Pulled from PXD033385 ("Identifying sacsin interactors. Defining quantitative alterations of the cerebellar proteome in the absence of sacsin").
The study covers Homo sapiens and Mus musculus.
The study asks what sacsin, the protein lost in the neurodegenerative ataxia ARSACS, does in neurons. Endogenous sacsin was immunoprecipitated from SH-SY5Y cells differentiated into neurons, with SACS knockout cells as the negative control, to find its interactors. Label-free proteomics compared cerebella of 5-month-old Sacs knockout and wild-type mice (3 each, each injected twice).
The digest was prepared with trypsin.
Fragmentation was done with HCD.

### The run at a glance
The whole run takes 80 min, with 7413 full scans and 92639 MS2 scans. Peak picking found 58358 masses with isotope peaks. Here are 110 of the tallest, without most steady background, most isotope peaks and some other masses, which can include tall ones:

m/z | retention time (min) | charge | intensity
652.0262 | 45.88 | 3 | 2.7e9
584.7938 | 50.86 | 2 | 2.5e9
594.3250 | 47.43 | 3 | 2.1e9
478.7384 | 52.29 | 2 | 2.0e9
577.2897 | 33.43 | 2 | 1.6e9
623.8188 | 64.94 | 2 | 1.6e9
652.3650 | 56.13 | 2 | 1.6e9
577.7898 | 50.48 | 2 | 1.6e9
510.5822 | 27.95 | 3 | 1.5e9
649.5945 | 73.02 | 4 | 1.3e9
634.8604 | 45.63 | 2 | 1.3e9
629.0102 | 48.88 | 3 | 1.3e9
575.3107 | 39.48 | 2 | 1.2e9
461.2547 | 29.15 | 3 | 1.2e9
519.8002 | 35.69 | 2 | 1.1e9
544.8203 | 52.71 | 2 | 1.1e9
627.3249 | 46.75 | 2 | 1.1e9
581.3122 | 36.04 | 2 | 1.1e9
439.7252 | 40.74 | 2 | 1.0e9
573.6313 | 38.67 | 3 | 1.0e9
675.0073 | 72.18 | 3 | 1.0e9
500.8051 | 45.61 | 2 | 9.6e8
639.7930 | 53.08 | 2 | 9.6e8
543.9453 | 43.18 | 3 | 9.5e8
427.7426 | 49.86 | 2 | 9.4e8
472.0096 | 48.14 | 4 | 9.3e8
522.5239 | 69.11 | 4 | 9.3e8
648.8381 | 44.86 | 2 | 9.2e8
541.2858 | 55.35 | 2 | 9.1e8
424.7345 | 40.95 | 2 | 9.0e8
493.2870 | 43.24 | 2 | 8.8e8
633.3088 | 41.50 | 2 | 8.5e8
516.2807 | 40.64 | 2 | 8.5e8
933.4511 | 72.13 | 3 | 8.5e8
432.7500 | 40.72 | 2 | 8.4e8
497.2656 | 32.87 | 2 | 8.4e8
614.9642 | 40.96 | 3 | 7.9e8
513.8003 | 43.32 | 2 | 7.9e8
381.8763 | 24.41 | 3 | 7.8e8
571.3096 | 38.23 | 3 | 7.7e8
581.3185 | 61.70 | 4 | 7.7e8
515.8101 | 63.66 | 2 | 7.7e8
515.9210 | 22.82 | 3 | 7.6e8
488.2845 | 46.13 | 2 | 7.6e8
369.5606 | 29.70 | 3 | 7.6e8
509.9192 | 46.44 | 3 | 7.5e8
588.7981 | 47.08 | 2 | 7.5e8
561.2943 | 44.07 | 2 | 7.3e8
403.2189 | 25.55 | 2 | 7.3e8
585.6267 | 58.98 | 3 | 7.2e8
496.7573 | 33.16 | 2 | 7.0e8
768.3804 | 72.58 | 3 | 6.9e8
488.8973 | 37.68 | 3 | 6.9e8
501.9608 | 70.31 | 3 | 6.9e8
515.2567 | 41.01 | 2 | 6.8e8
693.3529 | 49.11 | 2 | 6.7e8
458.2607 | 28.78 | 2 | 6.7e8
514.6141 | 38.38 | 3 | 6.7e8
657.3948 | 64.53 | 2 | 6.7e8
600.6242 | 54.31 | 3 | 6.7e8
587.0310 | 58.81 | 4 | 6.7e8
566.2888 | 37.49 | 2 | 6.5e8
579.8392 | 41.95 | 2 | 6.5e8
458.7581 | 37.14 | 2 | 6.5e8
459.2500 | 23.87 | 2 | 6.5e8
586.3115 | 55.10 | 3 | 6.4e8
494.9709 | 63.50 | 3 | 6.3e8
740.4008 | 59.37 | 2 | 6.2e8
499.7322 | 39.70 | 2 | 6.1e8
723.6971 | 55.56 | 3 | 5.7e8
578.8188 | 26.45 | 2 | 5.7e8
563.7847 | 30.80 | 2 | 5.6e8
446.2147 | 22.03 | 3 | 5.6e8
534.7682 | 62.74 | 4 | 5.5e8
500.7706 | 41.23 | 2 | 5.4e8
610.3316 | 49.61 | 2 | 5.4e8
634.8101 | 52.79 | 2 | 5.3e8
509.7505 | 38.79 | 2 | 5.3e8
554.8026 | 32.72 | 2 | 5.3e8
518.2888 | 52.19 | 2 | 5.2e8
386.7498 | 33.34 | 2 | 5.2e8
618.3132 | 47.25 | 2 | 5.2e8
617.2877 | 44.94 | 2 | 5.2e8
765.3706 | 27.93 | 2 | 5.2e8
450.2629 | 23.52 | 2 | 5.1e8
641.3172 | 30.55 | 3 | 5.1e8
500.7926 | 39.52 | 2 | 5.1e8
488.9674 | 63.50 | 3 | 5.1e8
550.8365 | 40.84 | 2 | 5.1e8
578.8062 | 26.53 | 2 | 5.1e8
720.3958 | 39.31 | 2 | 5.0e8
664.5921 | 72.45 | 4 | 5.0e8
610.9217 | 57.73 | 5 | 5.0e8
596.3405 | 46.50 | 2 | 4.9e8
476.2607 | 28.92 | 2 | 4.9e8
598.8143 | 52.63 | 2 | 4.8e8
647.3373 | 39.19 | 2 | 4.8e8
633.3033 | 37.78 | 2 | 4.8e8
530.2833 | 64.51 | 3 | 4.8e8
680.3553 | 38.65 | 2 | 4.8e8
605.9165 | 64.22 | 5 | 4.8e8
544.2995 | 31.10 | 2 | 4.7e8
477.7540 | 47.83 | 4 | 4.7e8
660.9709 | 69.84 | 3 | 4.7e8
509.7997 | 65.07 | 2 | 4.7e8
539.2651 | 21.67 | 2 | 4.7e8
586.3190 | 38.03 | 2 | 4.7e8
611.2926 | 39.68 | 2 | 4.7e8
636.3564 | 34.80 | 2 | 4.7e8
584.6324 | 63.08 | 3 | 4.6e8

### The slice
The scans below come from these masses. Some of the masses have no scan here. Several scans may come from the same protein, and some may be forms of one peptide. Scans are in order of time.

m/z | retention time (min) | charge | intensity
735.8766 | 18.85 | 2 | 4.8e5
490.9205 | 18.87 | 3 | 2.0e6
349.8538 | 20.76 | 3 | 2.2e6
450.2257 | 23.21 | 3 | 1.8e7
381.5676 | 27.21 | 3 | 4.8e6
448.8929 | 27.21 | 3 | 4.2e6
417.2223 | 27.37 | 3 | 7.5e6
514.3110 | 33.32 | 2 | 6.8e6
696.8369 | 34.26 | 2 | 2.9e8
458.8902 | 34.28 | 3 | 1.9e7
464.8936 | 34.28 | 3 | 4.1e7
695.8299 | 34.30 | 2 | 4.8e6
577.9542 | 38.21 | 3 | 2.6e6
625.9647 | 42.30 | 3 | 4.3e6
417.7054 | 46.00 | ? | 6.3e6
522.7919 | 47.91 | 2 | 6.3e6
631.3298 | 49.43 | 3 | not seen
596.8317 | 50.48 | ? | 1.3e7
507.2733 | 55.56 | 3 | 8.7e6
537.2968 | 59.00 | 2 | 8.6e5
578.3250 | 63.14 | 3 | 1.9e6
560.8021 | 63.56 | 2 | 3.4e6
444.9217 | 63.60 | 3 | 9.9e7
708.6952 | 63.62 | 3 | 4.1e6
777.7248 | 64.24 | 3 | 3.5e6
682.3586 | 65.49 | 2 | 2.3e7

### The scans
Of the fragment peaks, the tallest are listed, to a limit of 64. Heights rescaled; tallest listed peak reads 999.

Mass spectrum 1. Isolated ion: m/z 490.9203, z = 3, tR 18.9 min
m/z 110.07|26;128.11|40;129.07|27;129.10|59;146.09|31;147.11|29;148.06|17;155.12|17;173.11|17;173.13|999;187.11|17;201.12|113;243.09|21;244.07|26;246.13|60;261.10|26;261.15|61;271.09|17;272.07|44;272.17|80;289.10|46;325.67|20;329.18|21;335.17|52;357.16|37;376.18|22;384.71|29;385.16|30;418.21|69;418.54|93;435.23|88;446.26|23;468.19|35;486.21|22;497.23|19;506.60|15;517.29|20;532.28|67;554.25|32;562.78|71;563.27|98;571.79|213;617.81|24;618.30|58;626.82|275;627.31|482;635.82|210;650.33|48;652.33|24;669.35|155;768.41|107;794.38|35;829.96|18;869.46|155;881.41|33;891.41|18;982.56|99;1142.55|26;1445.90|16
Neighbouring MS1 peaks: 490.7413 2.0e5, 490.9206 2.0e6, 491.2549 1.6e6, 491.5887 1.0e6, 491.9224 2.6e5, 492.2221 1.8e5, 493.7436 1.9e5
Candidates, best first:
#1 SIQC[+57.0215]LTVHRN[+0.9840]GGK (98%)
Assignments: y1 at 147.11; y3 at 261.15; y4 at 376.18; y5 at 532.28; y6 at 669.35; y6²⁺ at 335.17; y7 at 768.41; y7²⁺ at 384.71; y8 at 869.46; y8²⁺ at 435.23; y10²⁺ at 571.79; y11²⁺ at 635.82; b2 at 201.12; b3 at 329.18; y1-H2O at 129.10; y2-NH3 at 187.11; y11-H2O²⁺ at 626.82; y11-NH3²⁺ at 627.31; a2 at 173.13; QC[+57.0215]-CO internal at 261.10; QC[+57.0215] internal at 289.10; Imm-H at 110.07

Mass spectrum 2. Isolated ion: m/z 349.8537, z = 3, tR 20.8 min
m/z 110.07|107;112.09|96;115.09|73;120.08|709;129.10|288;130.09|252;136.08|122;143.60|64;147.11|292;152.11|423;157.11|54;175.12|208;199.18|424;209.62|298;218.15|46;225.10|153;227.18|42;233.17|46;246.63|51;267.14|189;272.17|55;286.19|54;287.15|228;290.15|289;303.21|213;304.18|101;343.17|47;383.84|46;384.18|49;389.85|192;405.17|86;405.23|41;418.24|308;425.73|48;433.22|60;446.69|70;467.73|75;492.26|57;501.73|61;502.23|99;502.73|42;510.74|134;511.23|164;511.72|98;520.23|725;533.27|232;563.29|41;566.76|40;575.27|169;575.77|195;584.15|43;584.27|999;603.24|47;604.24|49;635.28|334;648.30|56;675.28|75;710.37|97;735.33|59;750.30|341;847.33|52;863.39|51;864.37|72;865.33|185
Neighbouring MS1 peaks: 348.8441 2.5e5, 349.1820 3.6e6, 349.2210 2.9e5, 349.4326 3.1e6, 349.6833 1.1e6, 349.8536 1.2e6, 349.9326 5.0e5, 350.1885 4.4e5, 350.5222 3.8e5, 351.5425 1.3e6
Candidates, best first:
#1 LSHYTDAIK (90%)
Assignments: y1 at 147.11; y6 at 710.37; y8²⁺ at 467.73; y1-H2O at 129.10; y1-NH3 at 130.09; b5-H2O at 584.27; Imm-H at 110.07; Imm-Y at 136.08

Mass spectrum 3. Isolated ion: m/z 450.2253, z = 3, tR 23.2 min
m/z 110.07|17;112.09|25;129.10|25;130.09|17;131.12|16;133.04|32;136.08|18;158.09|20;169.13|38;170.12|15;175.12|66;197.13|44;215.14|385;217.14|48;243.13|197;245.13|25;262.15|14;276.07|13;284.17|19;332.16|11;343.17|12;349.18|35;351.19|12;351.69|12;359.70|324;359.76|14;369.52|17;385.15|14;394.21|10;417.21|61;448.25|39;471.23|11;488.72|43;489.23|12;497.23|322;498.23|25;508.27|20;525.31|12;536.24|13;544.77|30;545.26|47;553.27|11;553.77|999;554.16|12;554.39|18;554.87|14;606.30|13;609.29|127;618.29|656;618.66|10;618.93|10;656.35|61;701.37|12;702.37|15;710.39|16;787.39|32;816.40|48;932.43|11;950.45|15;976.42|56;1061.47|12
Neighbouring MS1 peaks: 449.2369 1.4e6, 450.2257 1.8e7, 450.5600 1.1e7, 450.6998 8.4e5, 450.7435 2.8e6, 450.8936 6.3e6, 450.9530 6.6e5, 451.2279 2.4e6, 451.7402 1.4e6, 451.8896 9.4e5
Candidates, best first:
#1 LELC[+57.0215]DNRVSSR (99%)
Assignments: y1 at 175.12; y2 at 262.15; y3 at 349.18; y4 at 448.25; y6²⁺ at 359.70; y7²⁺ at 417.21; y8²⁺ at 497.23; y9²⁺ at 553.77; y9³⁺ at 369.52; y10²⁺ at 618.29; b2 at 243.13; y1-NH3 at 158.09; y3-NH3 at 332.16; y6-NH3 at 701.37; y7-NH3 at 816.40; y8-NH3 at 976.42; y8-NH3²⁺ at 488.72; y9-H2O²⁺ at 544.77; y9-NH3²⁺ at 545.26; y10-H2O²⁺ at 609.29; a2 at 215.14; C[+57.0215]D internal at 276.07; Imm-R-NH3 at 112.09; Imm-C(cam) at 133.04

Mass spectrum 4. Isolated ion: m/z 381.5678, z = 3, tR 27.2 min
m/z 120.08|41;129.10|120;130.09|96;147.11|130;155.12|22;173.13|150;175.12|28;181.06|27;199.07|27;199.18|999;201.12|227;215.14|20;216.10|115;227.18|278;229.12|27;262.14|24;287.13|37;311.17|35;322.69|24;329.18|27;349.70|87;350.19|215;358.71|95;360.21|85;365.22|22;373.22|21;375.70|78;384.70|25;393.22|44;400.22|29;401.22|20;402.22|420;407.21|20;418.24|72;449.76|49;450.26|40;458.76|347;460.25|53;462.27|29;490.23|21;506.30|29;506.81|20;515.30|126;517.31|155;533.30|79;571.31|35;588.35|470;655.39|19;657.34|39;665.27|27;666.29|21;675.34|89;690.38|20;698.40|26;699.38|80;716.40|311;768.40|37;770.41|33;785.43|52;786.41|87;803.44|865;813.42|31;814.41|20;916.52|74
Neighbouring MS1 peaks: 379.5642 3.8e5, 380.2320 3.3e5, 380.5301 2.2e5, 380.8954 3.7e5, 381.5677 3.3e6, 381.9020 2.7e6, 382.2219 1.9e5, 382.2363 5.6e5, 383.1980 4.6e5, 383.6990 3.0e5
Candidates, best first:
#1 ILLSQAVRDK (99%)
Assignments: y1 at 147.11; y2 at 262.14; y3 at 418.24; y4 at 517.31; y5 at 588.35; y6 at 716.40; y6²⁺ at 358.71; y7 at 803.44; y7²⁺ at 402.22; y8 at 916.52; y8²⁺ at 458.76; y9²⁺ at 515.30; b2 at 227.18; y1-H2O at 129.10; y1-NH3 at 130.09; y3-NH3 at 401.22; y6-NH3 at 699.38; y6-H2O²⁺ at 349.70; y6-NH3²⁺ at 350.19; y7-H2O at 785.43; y7-NH3 at 786.41; y7-H2O²⁺ at 393.22; y8-H2O²⁺ at 449.76; y9-H2O²⁺ at 506.30; a2 at 199.18; LS-CO internal at 173.13; LS internal at 201.12; SQ internal at 216.10; SQA internal at 287.13; LSQ-H2O internal at 311.17; LSQ internal at 329.18

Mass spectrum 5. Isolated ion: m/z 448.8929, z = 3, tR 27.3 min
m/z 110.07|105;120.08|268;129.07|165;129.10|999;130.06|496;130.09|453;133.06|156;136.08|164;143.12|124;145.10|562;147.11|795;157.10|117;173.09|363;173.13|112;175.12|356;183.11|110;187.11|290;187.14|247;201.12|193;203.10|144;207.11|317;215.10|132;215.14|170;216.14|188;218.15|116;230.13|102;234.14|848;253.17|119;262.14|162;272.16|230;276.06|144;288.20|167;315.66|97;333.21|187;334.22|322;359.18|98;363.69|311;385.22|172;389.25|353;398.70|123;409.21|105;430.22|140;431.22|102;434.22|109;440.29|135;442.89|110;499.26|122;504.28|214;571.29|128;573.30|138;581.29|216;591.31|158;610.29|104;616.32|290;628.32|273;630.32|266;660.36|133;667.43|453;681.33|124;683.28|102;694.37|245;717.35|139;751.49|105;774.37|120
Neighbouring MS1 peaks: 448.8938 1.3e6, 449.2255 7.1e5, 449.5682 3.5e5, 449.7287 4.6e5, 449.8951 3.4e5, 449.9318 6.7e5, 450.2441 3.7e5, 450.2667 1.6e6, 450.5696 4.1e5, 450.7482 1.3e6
Candidates, best first:
#1 IRDWGSGS[-18.0106]DTLR (80%)
Assignments: y1 at 175.12; y2 at 288.20; y3 at 389.25; y4 at 504.28; y5 at 573.30; y6 at 630.32; y6²⁺ at 315.66; y7 at 717.35; y7²⁺ at 359.18; y8 at 774.37; b3 at 385.22; b4 at 571.29; b5 at 628.32; b2-NH3 at 253.17; parent-H2O³⁺ at 442.89

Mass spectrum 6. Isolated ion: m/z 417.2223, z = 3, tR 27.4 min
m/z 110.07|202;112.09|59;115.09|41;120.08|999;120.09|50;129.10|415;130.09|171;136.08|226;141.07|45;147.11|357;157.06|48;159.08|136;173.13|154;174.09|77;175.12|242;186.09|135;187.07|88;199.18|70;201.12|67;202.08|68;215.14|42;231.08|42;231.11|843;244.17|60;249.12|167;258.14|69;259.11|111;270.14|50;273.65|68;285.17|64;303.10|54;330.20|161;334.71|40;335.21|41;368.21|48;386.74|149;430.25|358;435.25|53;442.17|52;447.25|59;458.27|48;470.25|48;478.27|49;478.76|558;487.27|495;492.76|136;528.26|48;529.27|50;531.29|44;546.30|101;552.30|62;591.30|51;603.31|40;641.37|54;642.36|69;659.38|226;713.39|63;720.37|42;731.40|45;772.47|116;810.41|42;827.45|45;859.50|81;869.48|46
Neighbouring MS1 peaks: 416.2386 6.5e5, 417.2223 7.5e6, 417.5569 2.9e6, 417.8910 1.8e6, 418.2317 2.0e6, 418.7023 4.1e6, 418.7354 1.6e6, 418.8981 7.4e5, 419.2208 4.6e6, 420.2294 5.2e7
Candidates, best first:
#1 EFNSLIRNEK (99%)
Assignments: y1 at 147.11; y4 at 546.30; y4²⁺ at 273.65; y5 at 659.38; y5²⁺ at 330.20; y6 at 772.47; y6²⁺ at 386.74; y7 at 859.50; y7²⁺ at 430.25; y8²⁺ at 487.27; y1-H2O at 129.10; y1-NH3 at 130.09; y2-H2O at 258.14; y4-NH3 at 529.27; y5-H2O at 641.37; y8-H2O²⁺ at 478.27; y8-NH3²⁺ at 478.76; b2-H2O at 259.11; a2 at 249.12; SL-CO internal at 173.13; NS-CO internal at 174.09; SL internal at 201.12; NS internal at 202.08; Imm-R-NH3 at 112.09; Imm-F at 120.08

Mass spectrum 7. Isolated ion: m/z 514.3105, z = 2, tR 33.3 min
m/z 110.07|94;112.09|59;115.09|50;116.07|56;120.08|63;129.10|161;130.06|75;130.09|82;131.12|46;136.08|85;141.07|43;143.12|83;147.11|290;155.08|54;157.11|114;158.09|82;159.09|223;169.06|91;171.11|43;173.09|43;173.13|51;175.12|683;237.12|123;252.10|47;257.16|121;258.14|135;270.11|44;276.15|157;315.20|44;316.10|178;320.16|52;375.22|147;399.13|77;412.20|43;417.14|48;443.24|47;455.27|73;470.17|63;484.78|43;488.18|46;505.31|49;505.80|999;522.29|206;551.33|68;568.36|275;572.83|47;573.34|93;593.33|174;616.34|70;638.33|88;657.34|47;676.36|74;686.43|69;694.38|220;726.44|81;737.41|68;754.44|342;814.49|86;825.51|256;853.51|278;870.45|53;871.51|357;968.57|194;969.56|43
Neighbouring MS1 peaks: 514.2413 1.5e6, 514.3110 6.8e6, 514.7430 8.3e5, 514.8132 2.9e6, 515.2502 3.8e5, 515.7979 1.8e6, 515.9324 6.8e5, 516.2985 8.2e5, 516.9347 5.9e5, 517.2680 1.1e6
Candidates, best first:
#1 RGQILWVR (99%)
Assignments: y1 at 175.12; y4 at 573.34; y5 at 686.43; y6 at 814.49; y7 at 871.51; b4 at 455.27; b5 at 568.36; b6 at 754.44; b7 at 853.51; y1-H2O at 157.11; y1-NH3 at 158.09; y2-NH3 at 257.16; y3-NH3 at 443.24; b5-NH3 at 551.33; b6-NH3 at 737.41; a6 at 726.44; a7 at 825.51; parent-H2O²⁺ at 505.31; parent-NH3²⁺ at 505.80; Imm-R-NH3 at 112.09; Imm-W at 159.09

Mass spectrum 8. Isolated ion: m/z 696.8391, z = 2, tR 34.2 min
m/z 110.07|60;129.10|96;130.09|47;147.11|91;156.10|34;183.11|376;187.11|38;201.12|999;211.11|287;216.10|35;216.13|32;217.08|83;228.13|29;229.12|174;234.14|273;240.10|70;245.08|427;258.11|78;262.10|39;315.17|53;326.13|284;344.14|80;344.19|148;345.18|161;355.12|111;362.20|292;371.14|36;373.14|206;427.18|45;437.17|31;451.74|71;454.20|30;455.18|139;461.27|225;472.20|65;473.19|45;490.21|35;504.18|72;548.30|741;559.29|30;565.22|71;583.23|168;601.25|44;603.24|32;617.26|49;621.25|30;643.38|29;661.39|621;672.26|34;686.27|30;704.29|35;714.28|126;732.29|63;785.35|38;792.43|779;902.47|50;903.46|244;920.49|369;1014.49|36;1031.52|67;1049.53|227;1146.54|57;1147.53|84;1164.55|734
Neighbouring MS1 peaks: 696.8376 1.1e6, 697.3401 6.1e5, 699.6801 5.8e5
Candidates, best first:
#1 EVDEQMLSVQSK (99%)
Assignments: y1 at 147.11; y2 at 234.14; y3 at 362.20; y4 at 461.27; y5 at 548.30; y6 at 661.39; y7 at 792.43; y8 at 920.49; y9 at 1049.53; y10 at 1164.55; b2 at 229.12; b3 at 344.14; b4 at 473.19; b5 at 601.25; b6 at 732.29; y1-H2O at 129.10; y1-NH3 at 130.09; y2-H2O at 216.13; y3-H2O at 344.19; y3-NH3 at 345.18; y6-H2O at 643.38; y8-H2O at 902.47; y8-NH3 at 903.46; y8-H2O²⁺ at 451.74; y9-H2O at 1031.52; y10-H2O at 1146.54; y10-NH3 at 1147.53; b2-H2O at 211.11; b3-H2O at 326.13; b4-H2O at 455.18; b5-H2O at 583.23; b6-H2O at 714.28; a2 at 201.12; a6 at 704.29; SV internal at 187.11; QS internal at 216.10; DE-CO internal at 217.08; VQ internal at 228.13; EQ-H2O internal at 240.10; DE internal at 245.08; EQ internal at 258.11; SVQ internal at 315.17; DEQ-H2O internal at 355.12; DEQ internal at 373.14; VDEQ internal at 472.20; DEQM internal at 504.18

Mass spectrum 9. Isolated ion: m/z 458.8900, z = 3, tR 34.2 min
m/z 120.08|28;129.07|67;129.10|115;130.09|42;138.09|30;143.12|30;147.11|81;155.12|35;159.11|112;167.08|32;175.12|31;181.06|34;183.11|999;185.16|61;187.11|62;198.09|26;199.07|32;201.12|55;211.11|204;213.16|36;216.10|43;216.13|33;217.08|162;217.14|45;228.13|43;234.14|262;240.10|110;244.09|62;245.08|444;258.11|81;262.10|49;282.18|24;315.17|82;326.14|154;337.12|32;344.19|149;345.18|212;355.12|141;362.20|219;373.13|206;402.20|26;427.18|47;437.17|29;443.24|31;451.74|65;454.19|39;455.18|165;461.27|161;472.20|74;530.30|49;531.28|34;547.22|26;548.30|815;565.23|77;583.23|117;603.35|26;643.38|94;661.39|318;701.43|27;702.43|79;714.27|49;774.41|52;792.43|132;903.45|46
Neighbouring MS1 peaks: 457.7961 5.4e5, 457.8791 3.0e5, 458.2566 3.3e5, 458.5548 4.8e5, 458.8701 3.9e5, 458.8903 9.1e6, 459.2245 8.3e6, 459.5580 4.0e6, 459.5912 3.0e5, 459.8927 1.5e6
Relative to scan 8, the neutral mass is about 18.02 Da lighter. Recurring here: scan 8's y1, y2, y3, y4, y5, y6 and y7. Shifted by that mass: that scan's b2 to 211.11, b3 to 326.14, b4 to 455.18, b5 to 583.23.
Candidates, best first:
#1 [-18.0106]-EVDEQMLSVQSK (75%)
Assignments: y1 at 147.11; y2 at 234.14; y3 at 362.20; y4 at 461.27; y5 at 548.30; y6 at 661.39; y7 at 792.43; b2 at 211.11; b3 at 326.14; b4 at 455.18; b5 at 583.23; y1-H2O at 129.10; y1-NH3 at 130.09; y2-H2O at 216.13; y3-H2O at 344.19; y3-NH3 at 345.18; y5-H2O at 530.30; y6-H2O at 643.38; y7-H2O at 774.41; y8-NH3 at 903.45; y8-H2O²⁺ at 451.74; b4-H2O at 437.17; b5-H2O at 565.23; a2 at 183.11; SV-CO internal at 159.11; SV internal at 187.11; QS-H2O internal at 198.09; LS internal at 201.12; QS internal at 216.10; DE-CO internal at 217.08; VQ internal at 228.13; EQ-H2O internal at 240.10; DE internal at 245.08; EQ internal at 258.11; SVQ internal at 315.17; DEQ-H2O internal at 355.12; DEQ internal at 373.13; SVQS internal at 402.20; VDEQ internal at 472.20

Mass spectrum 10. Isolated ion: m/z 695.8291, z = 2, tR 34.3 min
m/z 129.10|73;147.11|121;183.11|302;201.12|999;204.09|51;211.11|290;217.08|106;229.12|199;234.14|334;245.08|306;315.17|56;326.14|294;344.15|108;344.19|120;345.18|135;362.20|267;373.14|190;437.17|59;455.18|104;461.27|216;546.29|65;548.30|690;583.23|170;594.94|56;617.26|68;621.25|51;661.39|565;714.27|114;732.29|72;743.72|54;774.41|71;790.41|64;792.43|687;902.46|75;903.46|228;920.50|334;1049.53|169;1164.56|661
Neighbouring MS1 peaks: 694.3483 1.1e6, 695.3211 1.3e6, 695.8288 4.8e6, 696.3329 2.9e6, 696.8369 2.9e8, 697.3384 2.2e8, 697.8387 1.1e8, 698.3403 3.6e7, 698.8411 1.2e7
Candidates, best first: no reliable match

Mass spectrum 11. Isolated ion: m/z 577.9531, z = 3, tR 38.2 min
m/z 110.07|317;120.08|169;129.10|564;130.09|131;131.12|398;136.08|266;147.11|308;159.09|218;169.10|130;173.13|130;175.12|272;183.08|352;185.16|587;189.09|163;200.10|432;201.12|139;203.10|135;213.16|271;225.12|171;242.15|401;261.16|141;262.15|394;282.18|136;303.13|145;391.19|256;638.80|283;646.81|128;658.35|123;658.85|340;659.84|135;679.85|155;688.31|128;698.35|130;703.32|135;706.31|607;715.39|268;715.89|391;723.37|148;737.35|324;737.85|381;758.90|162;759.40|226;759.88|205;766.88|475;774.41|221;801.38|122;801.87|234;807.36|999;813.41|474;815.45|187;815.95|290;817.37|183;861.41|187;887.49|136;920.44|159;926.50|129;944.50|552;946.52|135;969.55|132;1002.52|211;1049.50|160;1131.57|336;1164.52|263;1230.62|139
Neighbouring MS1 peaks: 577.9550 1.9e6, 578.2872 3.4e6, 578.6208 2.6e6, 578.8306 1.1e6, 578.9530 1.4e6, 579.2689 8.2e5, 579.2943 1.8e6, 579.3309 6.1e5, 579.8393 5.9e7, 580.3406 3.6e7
Candidates, best first:
#1 AQSSGAVEDILDRENK (99%)
Assignments: y1 at 147.11; y2 at 261.16; y6 at 774.41; y7 at 887.49; y8 at 1002.52; y9 at 1131.57; y12²⁺ at 679.85; y13²⁺ at 723.37; y14²⁺ at 766.88; b2 at 200.10; y1-H2O at 129.10; y1-NH3 at 130.09; b2-NH3 at 183.08

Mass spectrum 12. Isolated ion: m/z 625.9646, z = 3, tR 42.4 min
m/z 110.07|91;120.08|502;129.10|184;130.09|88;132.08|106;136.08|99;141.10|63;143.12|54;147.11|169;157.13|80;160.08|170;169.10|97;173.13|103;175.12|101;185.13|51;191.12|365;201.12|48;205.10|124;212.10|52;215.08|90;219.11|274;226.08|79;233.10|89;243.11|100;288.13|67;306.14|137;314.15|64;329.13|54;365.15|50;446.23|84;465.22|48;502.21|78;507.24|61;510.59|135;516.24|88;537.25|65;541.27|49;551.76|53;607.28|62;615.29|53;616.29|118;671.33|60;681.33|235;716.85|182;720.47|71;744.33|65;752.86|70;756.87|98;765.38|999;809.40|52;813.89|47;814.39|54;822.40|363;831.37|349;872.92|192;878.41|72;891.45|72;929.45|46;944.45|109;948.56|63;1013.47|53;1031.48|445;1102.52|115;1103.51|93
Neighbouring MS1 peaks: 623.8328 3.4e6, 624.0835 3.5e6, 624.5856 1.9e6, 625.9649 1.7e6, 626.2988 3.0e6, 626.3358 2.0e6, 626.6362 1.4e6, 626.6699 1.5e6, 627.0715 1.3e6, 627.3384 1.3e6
Candidates, best first:
#1 MTNPAIQNDFSYYRR (99%)
Assignments: y1 at 175.12; y6 at 891.45; y6²⁺ at 446.23; y10²⁺ at 681.33; y11²⁺ at 716.85; y12²⁺ at 765.38; y12³⁺ at 510.59; y13²⁺ at 822.40; y14²⁺ at 872.92; b2 at 233.10; y8-H2O²⁺ at 551.76; y12-NH3²⁺ at 756.87; y13-NH3²⁺ at 813.89; b2-H2O at 215.08; b3-H2O at 329.13; a2 at 205.10; PA-CO internal at 141.10; AI-CO internal at 157.13; PA internal at 169.10; AI internal at 185.13; NP internal at 212.10; QN internal at 243.11; Imm-F at 120.08; Imm-Y at 136.08; y13-NH3²⁺+i at 814.39

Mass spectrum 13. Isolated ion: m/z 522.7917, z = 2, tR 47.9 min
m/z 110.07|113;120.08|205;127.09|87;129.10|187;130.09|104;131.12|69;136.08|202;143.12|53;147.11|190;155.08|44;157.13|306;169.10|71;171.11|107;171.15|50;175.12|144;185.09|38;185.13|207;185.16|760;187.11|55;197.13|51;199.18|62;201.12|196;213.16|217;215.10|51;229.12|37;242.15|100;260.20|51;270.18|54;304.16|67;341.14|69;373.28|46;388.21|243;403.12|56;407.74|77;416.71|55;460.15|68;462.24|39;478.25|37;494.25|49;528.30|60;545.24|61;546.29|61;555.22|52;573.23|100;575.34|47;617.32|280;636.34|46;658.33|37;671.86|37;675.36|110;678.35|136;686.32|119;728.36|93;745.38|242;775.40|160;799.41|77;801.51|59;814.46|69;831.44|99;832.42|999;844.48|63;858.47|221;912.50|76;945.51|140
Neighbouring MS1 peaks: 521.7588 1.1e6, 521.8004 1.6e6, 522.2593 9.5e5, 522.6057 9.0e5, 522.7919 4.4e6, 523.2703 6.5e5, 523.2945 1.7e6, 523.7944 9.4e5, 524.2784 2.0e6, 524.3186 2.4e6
Candidates, best first:
#1 VLGPCSDILK (99%)
Assignments: y1 at 147.11; y2 at 260.20; y3 at 373.28; y5 at 575.34; y6 at 678.35; y7 at 775.40; y7²⁺ at 388.21; y8 at 832.42; y8²⁺ at 416.71; y9 at 945.51; b2 at 213.16; b3 at 270.18; y1-H2O at 129.10; y1-NH3 at 130.09; a2 at 185.16

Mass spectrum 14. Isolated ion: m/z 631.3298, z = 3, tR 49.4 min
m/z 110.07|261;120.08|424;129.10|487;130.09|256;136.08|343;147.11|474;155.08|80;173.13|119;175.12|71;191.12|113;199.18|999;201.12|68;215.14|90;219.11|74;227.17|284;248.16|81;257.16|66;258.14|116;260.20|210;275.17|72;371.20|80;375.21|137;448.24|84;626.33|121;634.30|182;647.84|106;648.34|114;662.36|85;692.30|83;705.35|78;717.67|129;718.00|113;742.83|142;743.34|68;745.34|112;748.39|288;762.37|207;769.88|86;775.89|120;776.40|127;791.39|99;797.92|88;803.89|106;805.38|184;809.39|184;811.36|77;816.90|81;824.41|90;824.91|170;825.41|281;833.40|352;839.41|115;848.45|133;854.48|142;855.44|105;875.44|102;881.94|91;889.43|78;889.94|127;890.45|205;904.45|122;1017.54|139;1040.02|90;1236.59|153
Candidates, best first:
#1 LIDLRNEYLQADEATK (99%)
Assignments: y1 at 147.11; y2 at 248.16; y4 at 448.24; y6 at 634.30; y7 at 762.37; y8 at 875.44; y13²⁺ at 775.89; y14²⁺ at 833.40; y15²⁺ at 889.94; b2 at 227.17; b7 at 854.48; b8 at 1017.54; y1-H2O at 129.10; y1-NH3 at 130.09; y7-NH3 at 745.34; y14-H2O²⁺ at 824.41; y14-NH3²⁺ at 824.91; a2 at 199.18; Imm-Y at 136.08; y14-NH3²⁺+i at 825.41

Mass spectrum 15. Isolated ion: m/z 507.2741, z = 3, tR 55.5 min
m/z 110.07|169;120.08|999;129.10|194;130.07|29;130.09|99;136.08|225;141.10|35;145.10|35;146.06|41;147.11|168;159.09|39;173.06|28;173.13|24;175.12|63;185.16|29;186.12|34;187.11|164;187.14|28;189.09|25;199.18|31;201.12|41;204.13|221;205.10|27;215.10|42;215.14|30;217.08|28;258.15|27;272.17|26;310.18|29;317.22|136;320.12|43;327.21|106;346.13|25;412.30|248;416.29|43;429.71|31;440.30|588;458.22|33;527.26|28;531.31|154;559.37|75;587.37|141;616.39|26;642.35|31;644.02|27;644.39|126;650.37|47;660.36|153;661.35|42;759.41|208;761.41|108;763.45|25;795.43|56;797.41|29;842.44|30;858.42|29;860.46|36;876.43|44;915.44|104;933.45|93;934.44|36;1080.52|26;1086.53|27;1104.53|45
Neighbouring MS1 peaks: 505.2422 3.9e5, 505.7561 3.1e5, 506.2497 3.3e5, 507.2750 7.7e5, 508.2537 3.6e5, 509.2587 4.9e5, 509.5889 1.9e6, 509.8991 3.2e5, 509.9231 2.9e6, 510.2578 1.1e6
Candidates, best first:
#1 RLGIFGDTEDVLGK (99%)
Assignments: y1 at 147.11; y2 at 204.13; y3 at 317.22; y4 at 416.29; y5 at 531.31; y6 at 660.36; y7 at 761.41; y8 at 876.43; y9 at 933.45; y10 at 1080.52; b3 at 327.21; b4 at 440.30; b5 at 587.37; b6 at 644.39; b7 at 759.41; b8 at 860.46; b10 at 1104.53; y1-H2O at 129.10; y1-NH3 at 130.09; y2-H2O at 186.12; y2-NH3 at 187.11; y6-H2O at 642.35; y8-H2O at 858.42; y8-H2O²⁺ at 429.71; y9-H2O at 915.44; y9-H2O²⁺ at 458.22; b8-H2O at 842.44; b10-H2O at 1086.53; a4 at 412.30; a5 at 559.37; a6 at 616.39; GD internal at 173.06; DT-CO internal at 189.09; FG internal at 205.10; DV internal at 215.10; DT internal at 217.08; FGD internal at 320.12; DTE internal at 346.13; Imm-F at 120.08

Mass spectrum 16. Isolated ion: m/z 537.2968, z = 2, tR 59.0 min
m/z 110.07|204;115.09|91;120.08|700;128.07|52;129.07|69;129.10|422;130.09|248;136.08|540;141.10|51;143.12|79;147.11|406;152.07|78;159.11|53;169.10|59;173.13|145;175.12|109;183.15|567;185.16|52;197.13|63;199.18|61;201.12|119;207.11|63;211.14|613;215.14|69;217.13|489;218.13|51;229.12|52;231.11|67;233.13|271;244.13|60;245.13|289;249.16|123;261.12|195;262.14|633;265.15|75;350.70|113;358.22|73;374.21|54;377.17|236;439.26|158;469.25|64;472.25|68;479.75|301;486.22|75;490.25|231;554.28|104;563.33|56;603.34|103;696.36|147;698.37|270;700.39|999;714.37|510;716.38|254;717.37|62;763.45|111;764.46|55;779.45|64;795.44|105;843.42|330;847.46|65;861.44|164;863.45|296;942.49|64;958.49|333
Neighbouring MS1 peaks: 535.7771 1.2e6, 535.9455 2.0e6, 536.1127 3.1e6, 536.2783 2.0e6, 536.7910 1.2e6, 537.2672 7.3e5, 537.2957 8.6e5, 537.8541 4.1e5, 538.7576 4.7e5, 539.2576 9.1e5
Candidates, best first: no reliable match

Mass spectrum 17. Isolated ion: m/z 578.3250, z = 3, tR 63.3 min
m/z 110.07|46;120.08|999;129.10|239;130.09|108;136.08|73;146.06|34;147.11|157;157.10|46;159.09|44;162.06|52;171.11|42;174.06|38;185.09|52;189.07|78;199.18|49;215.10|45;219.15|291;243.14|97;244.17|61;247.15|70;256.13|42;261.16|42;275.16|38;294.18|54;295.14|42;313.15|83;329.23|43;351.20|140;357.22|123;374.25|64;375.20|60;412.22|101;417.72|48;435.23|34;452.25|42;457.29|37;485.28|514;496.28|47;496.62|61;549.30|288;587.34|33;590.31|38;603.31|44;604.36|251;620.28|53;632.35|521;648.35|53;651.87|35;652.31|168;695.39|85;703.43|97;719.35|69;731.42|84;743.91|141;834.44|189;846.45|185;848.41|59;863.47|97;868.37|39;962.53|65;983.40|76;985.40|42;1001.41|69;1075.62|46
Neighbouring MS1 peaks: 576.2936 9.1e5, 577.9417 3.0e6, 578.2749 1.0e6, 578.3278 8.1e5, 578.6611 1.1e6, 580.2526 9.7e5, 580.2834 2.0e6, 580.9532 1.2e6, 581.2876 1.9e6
Candidates, best first:
#1 VFPSQVLKPFLENSK (99%)
Assignments: y1 at 147.11; y5 at 590.31; y7 at 834.44; y7²⁺ at 417.72; y8 at 962.53; y9 at 1075.62; y11²⁺ at 651.87; y12²⁺ at 695.39; y13²⁺ at 743.91; y13³⁺ at 496.28; b2 at 247.15; y1-H2O at 129.10; y1-NH3 at 130.09; a2 at 219.15; PSQ-H2O internal at 295.14; PSQ internal at 313.15; PSQV internal at 412.22; Imm-F at 120.08; y13³⁺+i at 496.62

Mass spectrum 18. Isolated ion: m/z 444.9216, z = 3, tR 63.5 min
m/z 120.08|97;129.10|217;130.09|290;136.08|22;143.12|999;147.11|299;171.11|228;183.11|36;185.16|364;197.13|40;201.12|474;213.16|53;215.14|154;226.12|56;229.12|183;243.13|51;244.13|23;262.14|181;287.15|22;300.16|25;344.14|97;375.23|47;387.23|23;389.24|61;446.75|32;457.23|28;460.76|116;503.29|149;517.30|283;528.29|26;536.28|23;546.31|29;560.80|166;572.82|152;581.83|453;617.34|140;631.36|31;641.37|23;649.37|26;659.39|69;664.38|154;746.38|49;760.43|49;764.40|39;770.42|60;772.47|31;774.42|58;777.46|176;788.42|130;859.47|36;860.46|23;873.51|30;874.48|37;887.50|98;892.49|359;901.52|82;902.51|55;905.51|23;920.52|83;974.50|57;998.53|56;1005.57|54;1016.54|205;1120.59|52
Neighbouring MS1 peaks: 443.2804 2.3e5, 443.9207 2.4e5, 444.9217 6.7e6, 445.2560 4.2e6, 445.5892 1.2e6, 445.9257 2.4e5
Candidates, best first:
#1 VLDLDLFRVDK (99%)
Assignments: y1 at 147.11; y2 at 262.14; y4 at 517.30; y5 at 664.38; y6 at 777.46; y6²⁺ at 389.24; y7 at 892.49; y7²⁺ at 446.75; y8 at 1005.57; y8²⁺ at 503.29; y9 at 1120.59; y9²⁺ at 560.80; y10²⁺ at 617.34; b2 at 213.16; y1-H2O at 129.10; y1-NH3 at 130.09; y2-H2O at 244.13; y6-NH3 at 760.43; y7-H2O at 874.48; a2 at 185.16; DLD internal at 344.14; LDLD internal at 457.23; Imm-F at 120.08

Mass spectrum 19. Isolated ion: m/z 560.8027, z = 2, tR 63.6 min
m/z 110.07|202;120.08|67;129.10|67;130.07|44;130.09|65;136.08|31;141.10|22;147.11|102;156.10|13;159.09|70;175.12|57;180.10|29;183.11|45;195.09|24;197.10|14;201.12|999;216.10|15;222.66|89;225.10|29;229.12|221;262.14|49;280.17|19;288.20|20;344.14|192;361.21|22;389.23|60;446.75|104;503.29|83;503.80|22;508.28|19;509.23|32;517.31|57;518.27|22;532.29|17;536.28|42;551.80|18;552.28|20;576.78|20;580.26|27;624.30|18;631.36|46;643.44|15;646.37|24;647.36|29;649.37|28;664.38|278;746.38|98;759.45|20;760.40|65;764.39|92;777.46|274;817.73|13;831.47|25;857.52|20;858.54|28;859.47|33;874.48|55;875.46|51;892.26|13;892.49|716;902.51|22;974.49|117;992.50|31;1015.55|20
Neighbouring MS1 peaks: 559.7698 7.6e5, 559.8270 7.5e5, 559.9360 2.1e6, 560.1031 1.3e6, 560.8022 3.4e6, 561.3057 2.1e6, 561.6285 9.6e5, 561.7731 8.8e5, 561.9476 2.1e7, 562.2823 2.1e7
Against scan 18, this peptide measures about 212.15 Da lighter. Shared peaks include that scan's y2, y4, y5, y6, y6²⁺, y7, y7²⁺ and y8²⁺.
Candidates, best first:
#1 DLDLFRVDK (99%)
Assignments: y1 at 147.11; y2 at 262.14; y3 at 361.21; y4 at 517.31; y5 at 664.38; y6 at 777.46; y6²⁺ at 389.23; y7 at 892.49; y7²⁺ at 446.75; y8²⁺ at 503.29; b2 at 229.12; b3 at 344.14; b6 at 760.40; b7 at 859.47; b8 at 974.49; y1-H2O at 129.10; y1-NH3 at 130.09; y5-H2O at 646.37; y6-H2O at 759.45; y7-H2O at 874.48; y7-NH3 at 875.46; a2 at 201.12; a7 at 831.47; parent-H2O²⁺ at 551.80; FRVD internal at 518.27; DLFR internal at 532.29; Imm-F at 120.08

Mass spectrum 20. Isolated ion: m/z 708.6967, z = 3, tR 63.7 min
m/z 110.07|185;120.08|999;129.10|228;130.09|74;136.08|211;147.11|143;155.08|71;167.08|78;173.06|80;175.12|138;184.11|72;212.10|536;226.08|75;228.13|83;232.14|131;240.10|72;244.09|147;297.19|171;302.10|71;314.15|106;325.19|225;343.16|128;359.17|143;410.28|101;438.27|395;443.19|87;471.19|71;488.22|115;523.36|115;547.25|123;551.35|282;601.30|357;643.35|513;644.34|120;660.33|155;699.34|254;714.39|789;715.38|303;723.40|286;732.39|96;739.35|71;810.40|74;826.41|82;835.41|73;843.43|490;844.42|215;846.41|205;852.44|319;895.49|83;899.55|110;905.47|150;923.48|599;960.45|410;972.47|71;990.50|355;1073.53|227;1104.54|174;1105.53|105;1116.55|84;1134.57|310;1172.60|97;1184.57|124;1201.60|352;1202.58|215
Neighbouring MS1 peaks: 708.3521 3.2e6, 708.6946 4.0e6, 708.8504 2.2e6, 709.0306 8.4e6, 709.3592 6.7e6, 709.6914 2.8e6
Candidates, best first:
#1 PGGLLLGDEAPNFEANT[-18.0106]TIGR (45%)
#2 PGGLLLGDEAPNFEANTT[-18.0106]IGR (45%)
Assignments under the best match: y1 at 175.12; y2 at 232.14; y6 at 643.35; y7 at 714.39; y8 at 843.43; y9 at 990.50; y10 at 1104.54; y11 at 1201.60; y11²⁺ at 601.30; b2 at 155.08; b3 at 212.10; b4 at 325.19; b5 at 438.27; b6 at 551.35; b8 at 723.40; b9 at 852.44; b10 at 923.48; b12 at 1134.57; y8-NH3 at 826.41; y11-NH3 at 1184.57; b10-H2O at 905.47; a3 at 184.11; a4 at 297.19; a5 at 410.28; a6 at 523.36; GD internal at 173.06; GGL internal at 228.13; GDE internal at 302.10; PNF internal at 359.17; PNFE internal at 488.22; Imm-F at 120.08

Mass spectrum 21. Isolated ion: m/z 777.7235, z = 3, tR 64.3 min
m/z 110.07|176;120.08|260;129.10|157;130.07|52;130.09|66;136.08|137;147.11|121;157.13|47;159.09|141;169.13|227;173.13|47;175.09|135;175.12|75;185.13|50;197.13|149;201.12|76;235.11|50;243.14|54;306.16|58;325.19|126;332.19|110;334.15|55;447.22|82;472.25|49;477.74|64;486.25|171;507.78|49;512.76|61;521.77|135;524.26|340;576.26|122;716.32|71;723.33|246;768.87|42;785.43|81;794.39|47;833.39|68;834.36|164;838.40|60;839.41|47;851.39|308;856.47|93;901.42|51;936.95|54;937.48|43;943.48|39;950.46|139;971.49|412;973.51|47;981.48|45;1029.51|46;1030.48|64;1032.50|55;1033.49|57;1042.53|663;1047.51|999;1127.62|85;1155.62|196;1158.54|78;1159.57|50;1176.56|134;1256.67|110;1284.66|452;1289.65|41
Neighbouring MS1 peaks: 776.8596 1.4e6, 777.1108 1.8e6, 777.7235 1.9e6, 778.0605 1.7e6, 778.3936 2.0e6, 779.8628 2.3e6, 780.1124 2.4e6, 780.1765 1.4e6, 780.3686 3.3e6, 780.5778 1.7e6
Candidates, best first:
#1 WERLTVADALEPVQFEDGQK (99%)
Assignments: y1 at 147.11; y3 at 332.19; y4 at 447.22; y5 at 576.26; y6 at 723.33; y7 at 851.39; y8 at 950.46; y9 at 1047.51; y9²⁺ at 524.26; y10 at 1176.56; y11 at 1289.65; b6 at 785.43; b7 at 856.47; b8 at 971.49; b8²⁺ at 486.25; b9 at 1042.53; b9²⁺ at 521.77; b10 at 1155.62; b11 at 1284.66; y1-H2O at 129.10; y1-NH3 at 130.09; y7-NH3 at 834.36; y9-NH3 at 1030.48; y10-H2O at 1158.54; b8-NH3²⁺ at 477.74; b9-H2O²⁺ at 512.76; a10 at 1127.62; a11 at 1256.67; AL-CO internal at 157.13; PV-CO internal at 169.13; TV-CO internal at 173.13; AL internal at 185.13; PV internal at 197.13; TV internal at 201.12; LE internal at 243.14; PVQ internal at 325.19; Imm-F at 120.08; Imm-W at 159.09

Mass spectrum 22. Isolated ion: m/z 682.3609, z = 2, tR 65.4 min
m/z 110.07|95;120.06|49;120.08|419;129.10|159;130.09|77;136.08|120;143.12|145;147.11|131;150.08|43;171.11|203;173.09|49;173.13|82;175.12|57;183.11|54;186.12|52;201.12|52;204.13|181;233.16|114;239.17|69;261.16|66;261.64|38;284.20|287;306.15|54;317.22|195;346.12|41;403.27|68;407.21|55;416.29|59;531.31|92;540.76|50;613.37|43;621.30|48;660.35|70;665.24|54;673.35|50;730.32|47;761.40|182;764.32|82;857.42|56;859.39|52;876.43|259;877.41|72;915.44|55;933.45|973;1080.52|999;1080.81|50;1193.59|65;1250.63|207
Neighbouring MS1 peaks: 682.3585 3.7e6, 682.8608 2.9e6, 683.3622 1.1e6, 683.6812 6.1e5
Compared with scan 15, the neutral mass is about 156.09 Da lighter. Shared peaks include scan 15's y3, y4, y5, y6, y7, y8, y9 and y10. Moved by the same mass: scan 15's b4 to 284.20 (b3 here).
Candidates, best first:
#1 LGIFGDTEDVLGK (99%)
Assignments: y1 at 147.11; y2 at 204.13; y3 at 317.22; y4 at 416.29; y5 at 531.31; y6 at 660.35; y7 at 761.40; y8 at 876.43; y9 at 933.45; y10 at 1080.52; y10²⁺ at 540.76; y11 at 1193.59; y12 at 1250.63; b2 at 171.11; b3 at 284.20; y1-H2O at 129.10; y1-NH3 at 130.09; y2-H2O at 186.12; y8-NH3 at 859.39; y9-H2O at 915.44; a2 at 143.12; parent-H2O²⁺ at 673.35; IF-CO internal at 233.16; IF internal at 261.16; Imm-F at 120.08

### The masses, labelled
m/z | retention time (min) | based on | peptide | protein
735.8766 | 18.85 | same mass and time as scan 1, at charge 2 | SIQC[+57.0215]LTVHRN[+0.9840]GGK | Wdr1
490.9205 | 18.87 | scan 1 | SIQC[+57.0215]LTVHRN[+0.9840]GGK | Wdr1
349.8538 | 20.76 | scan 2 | LSHYTDAIK | Sgtb
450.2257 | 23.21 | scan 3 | LELC[+57.0215]DNRVSSR | Uqcrh
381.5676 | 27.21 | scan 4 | ILLSQAVRDK | Atl1
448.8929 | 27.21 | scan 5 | IRDWGSGS[-18.0106]DTLR (uncertain) | Atp2a3, if the peptide is right
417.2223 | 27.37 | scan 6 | EFNSLIRNEK | Atp2b4
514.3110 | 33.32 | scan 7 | RGQILWVR | Atp2b4
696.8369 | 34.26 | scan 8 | EVDEQMLSVQSK | Tubb4a
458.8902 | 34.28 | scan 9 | [-18.0106]-EVDEQMLSVQSK (uncertain) | Tubb4a, if the peptide is right
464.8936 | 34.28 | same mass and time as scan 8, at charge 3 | EVDEQMLSVQSK | Tubb4a
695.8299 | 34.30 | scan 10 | no label | -
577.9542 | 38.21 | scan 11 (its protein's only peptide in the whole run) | AQSSGAVEDILDRENK | Bet1l (rests on one peptide)
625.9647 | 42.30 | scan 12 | MTNPAIQNDFSYYRR | Cyrib
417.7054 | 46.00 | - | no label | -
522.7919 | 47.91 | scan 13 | VLGPCSDILK | Prkar1a
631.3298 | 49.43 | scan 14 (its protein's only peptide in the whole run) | LIDLRNEYLQADEATK | Rnf14 (rests on one peptide)
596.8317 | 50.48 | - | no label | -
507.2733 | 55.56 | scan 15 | RLGIFGDTEDVLGK | Atp2a3
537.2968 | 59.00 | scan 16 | no label | -
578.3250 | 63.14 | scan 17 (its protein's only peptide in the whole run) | VFPSQVLKPFLENSK | Mrpl10 (rests on one peptide)
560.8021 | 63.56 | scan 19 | DLDLFRVDK | Sars1
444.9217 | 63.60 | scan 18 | VLDLDLFRVDK | Sars1
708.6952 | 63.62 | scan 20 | PGGLLLGDEAPNFEANT[-18.0106]TIGR (site uncertain) | Prdx6
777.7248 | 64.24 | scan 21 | WERLTVADALEPVQFEDGQK | Prkar1a
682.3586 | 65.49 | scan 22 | LGIFGDTEDVLGK | Atp2a3

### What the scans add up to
- Scans 6 and 7: 2 peptides of Plasma membrane calcium-transporting ATPase 4 (Atp2b4, Q6Q477). These scans cover residues 727-736 and 1089-1096 of its 1205 residues.
- Scans 13 and 21: 2 peptides of cAMP-dependent protein kinase type I-alpha regulatory subunit (Prkar1a, Q9DBC7). These scans cover residues 262-281 and 358-367 of its 381 residues.
- Scans 15 and 22: 2 peptides of Sarcoplasmic/endoplasmic reticulum calcium ATPase 3 (Atp2a3, Q64518). These scans cover residues 638-651 of its 999 residues. Scan 5 may belong here too.
- Scans 18 and 19: 2 peptides of Serine--tRNA ligase, cytoplasmic (Sars1, P26638). These scans cover residues 2-12 of its 512 residues.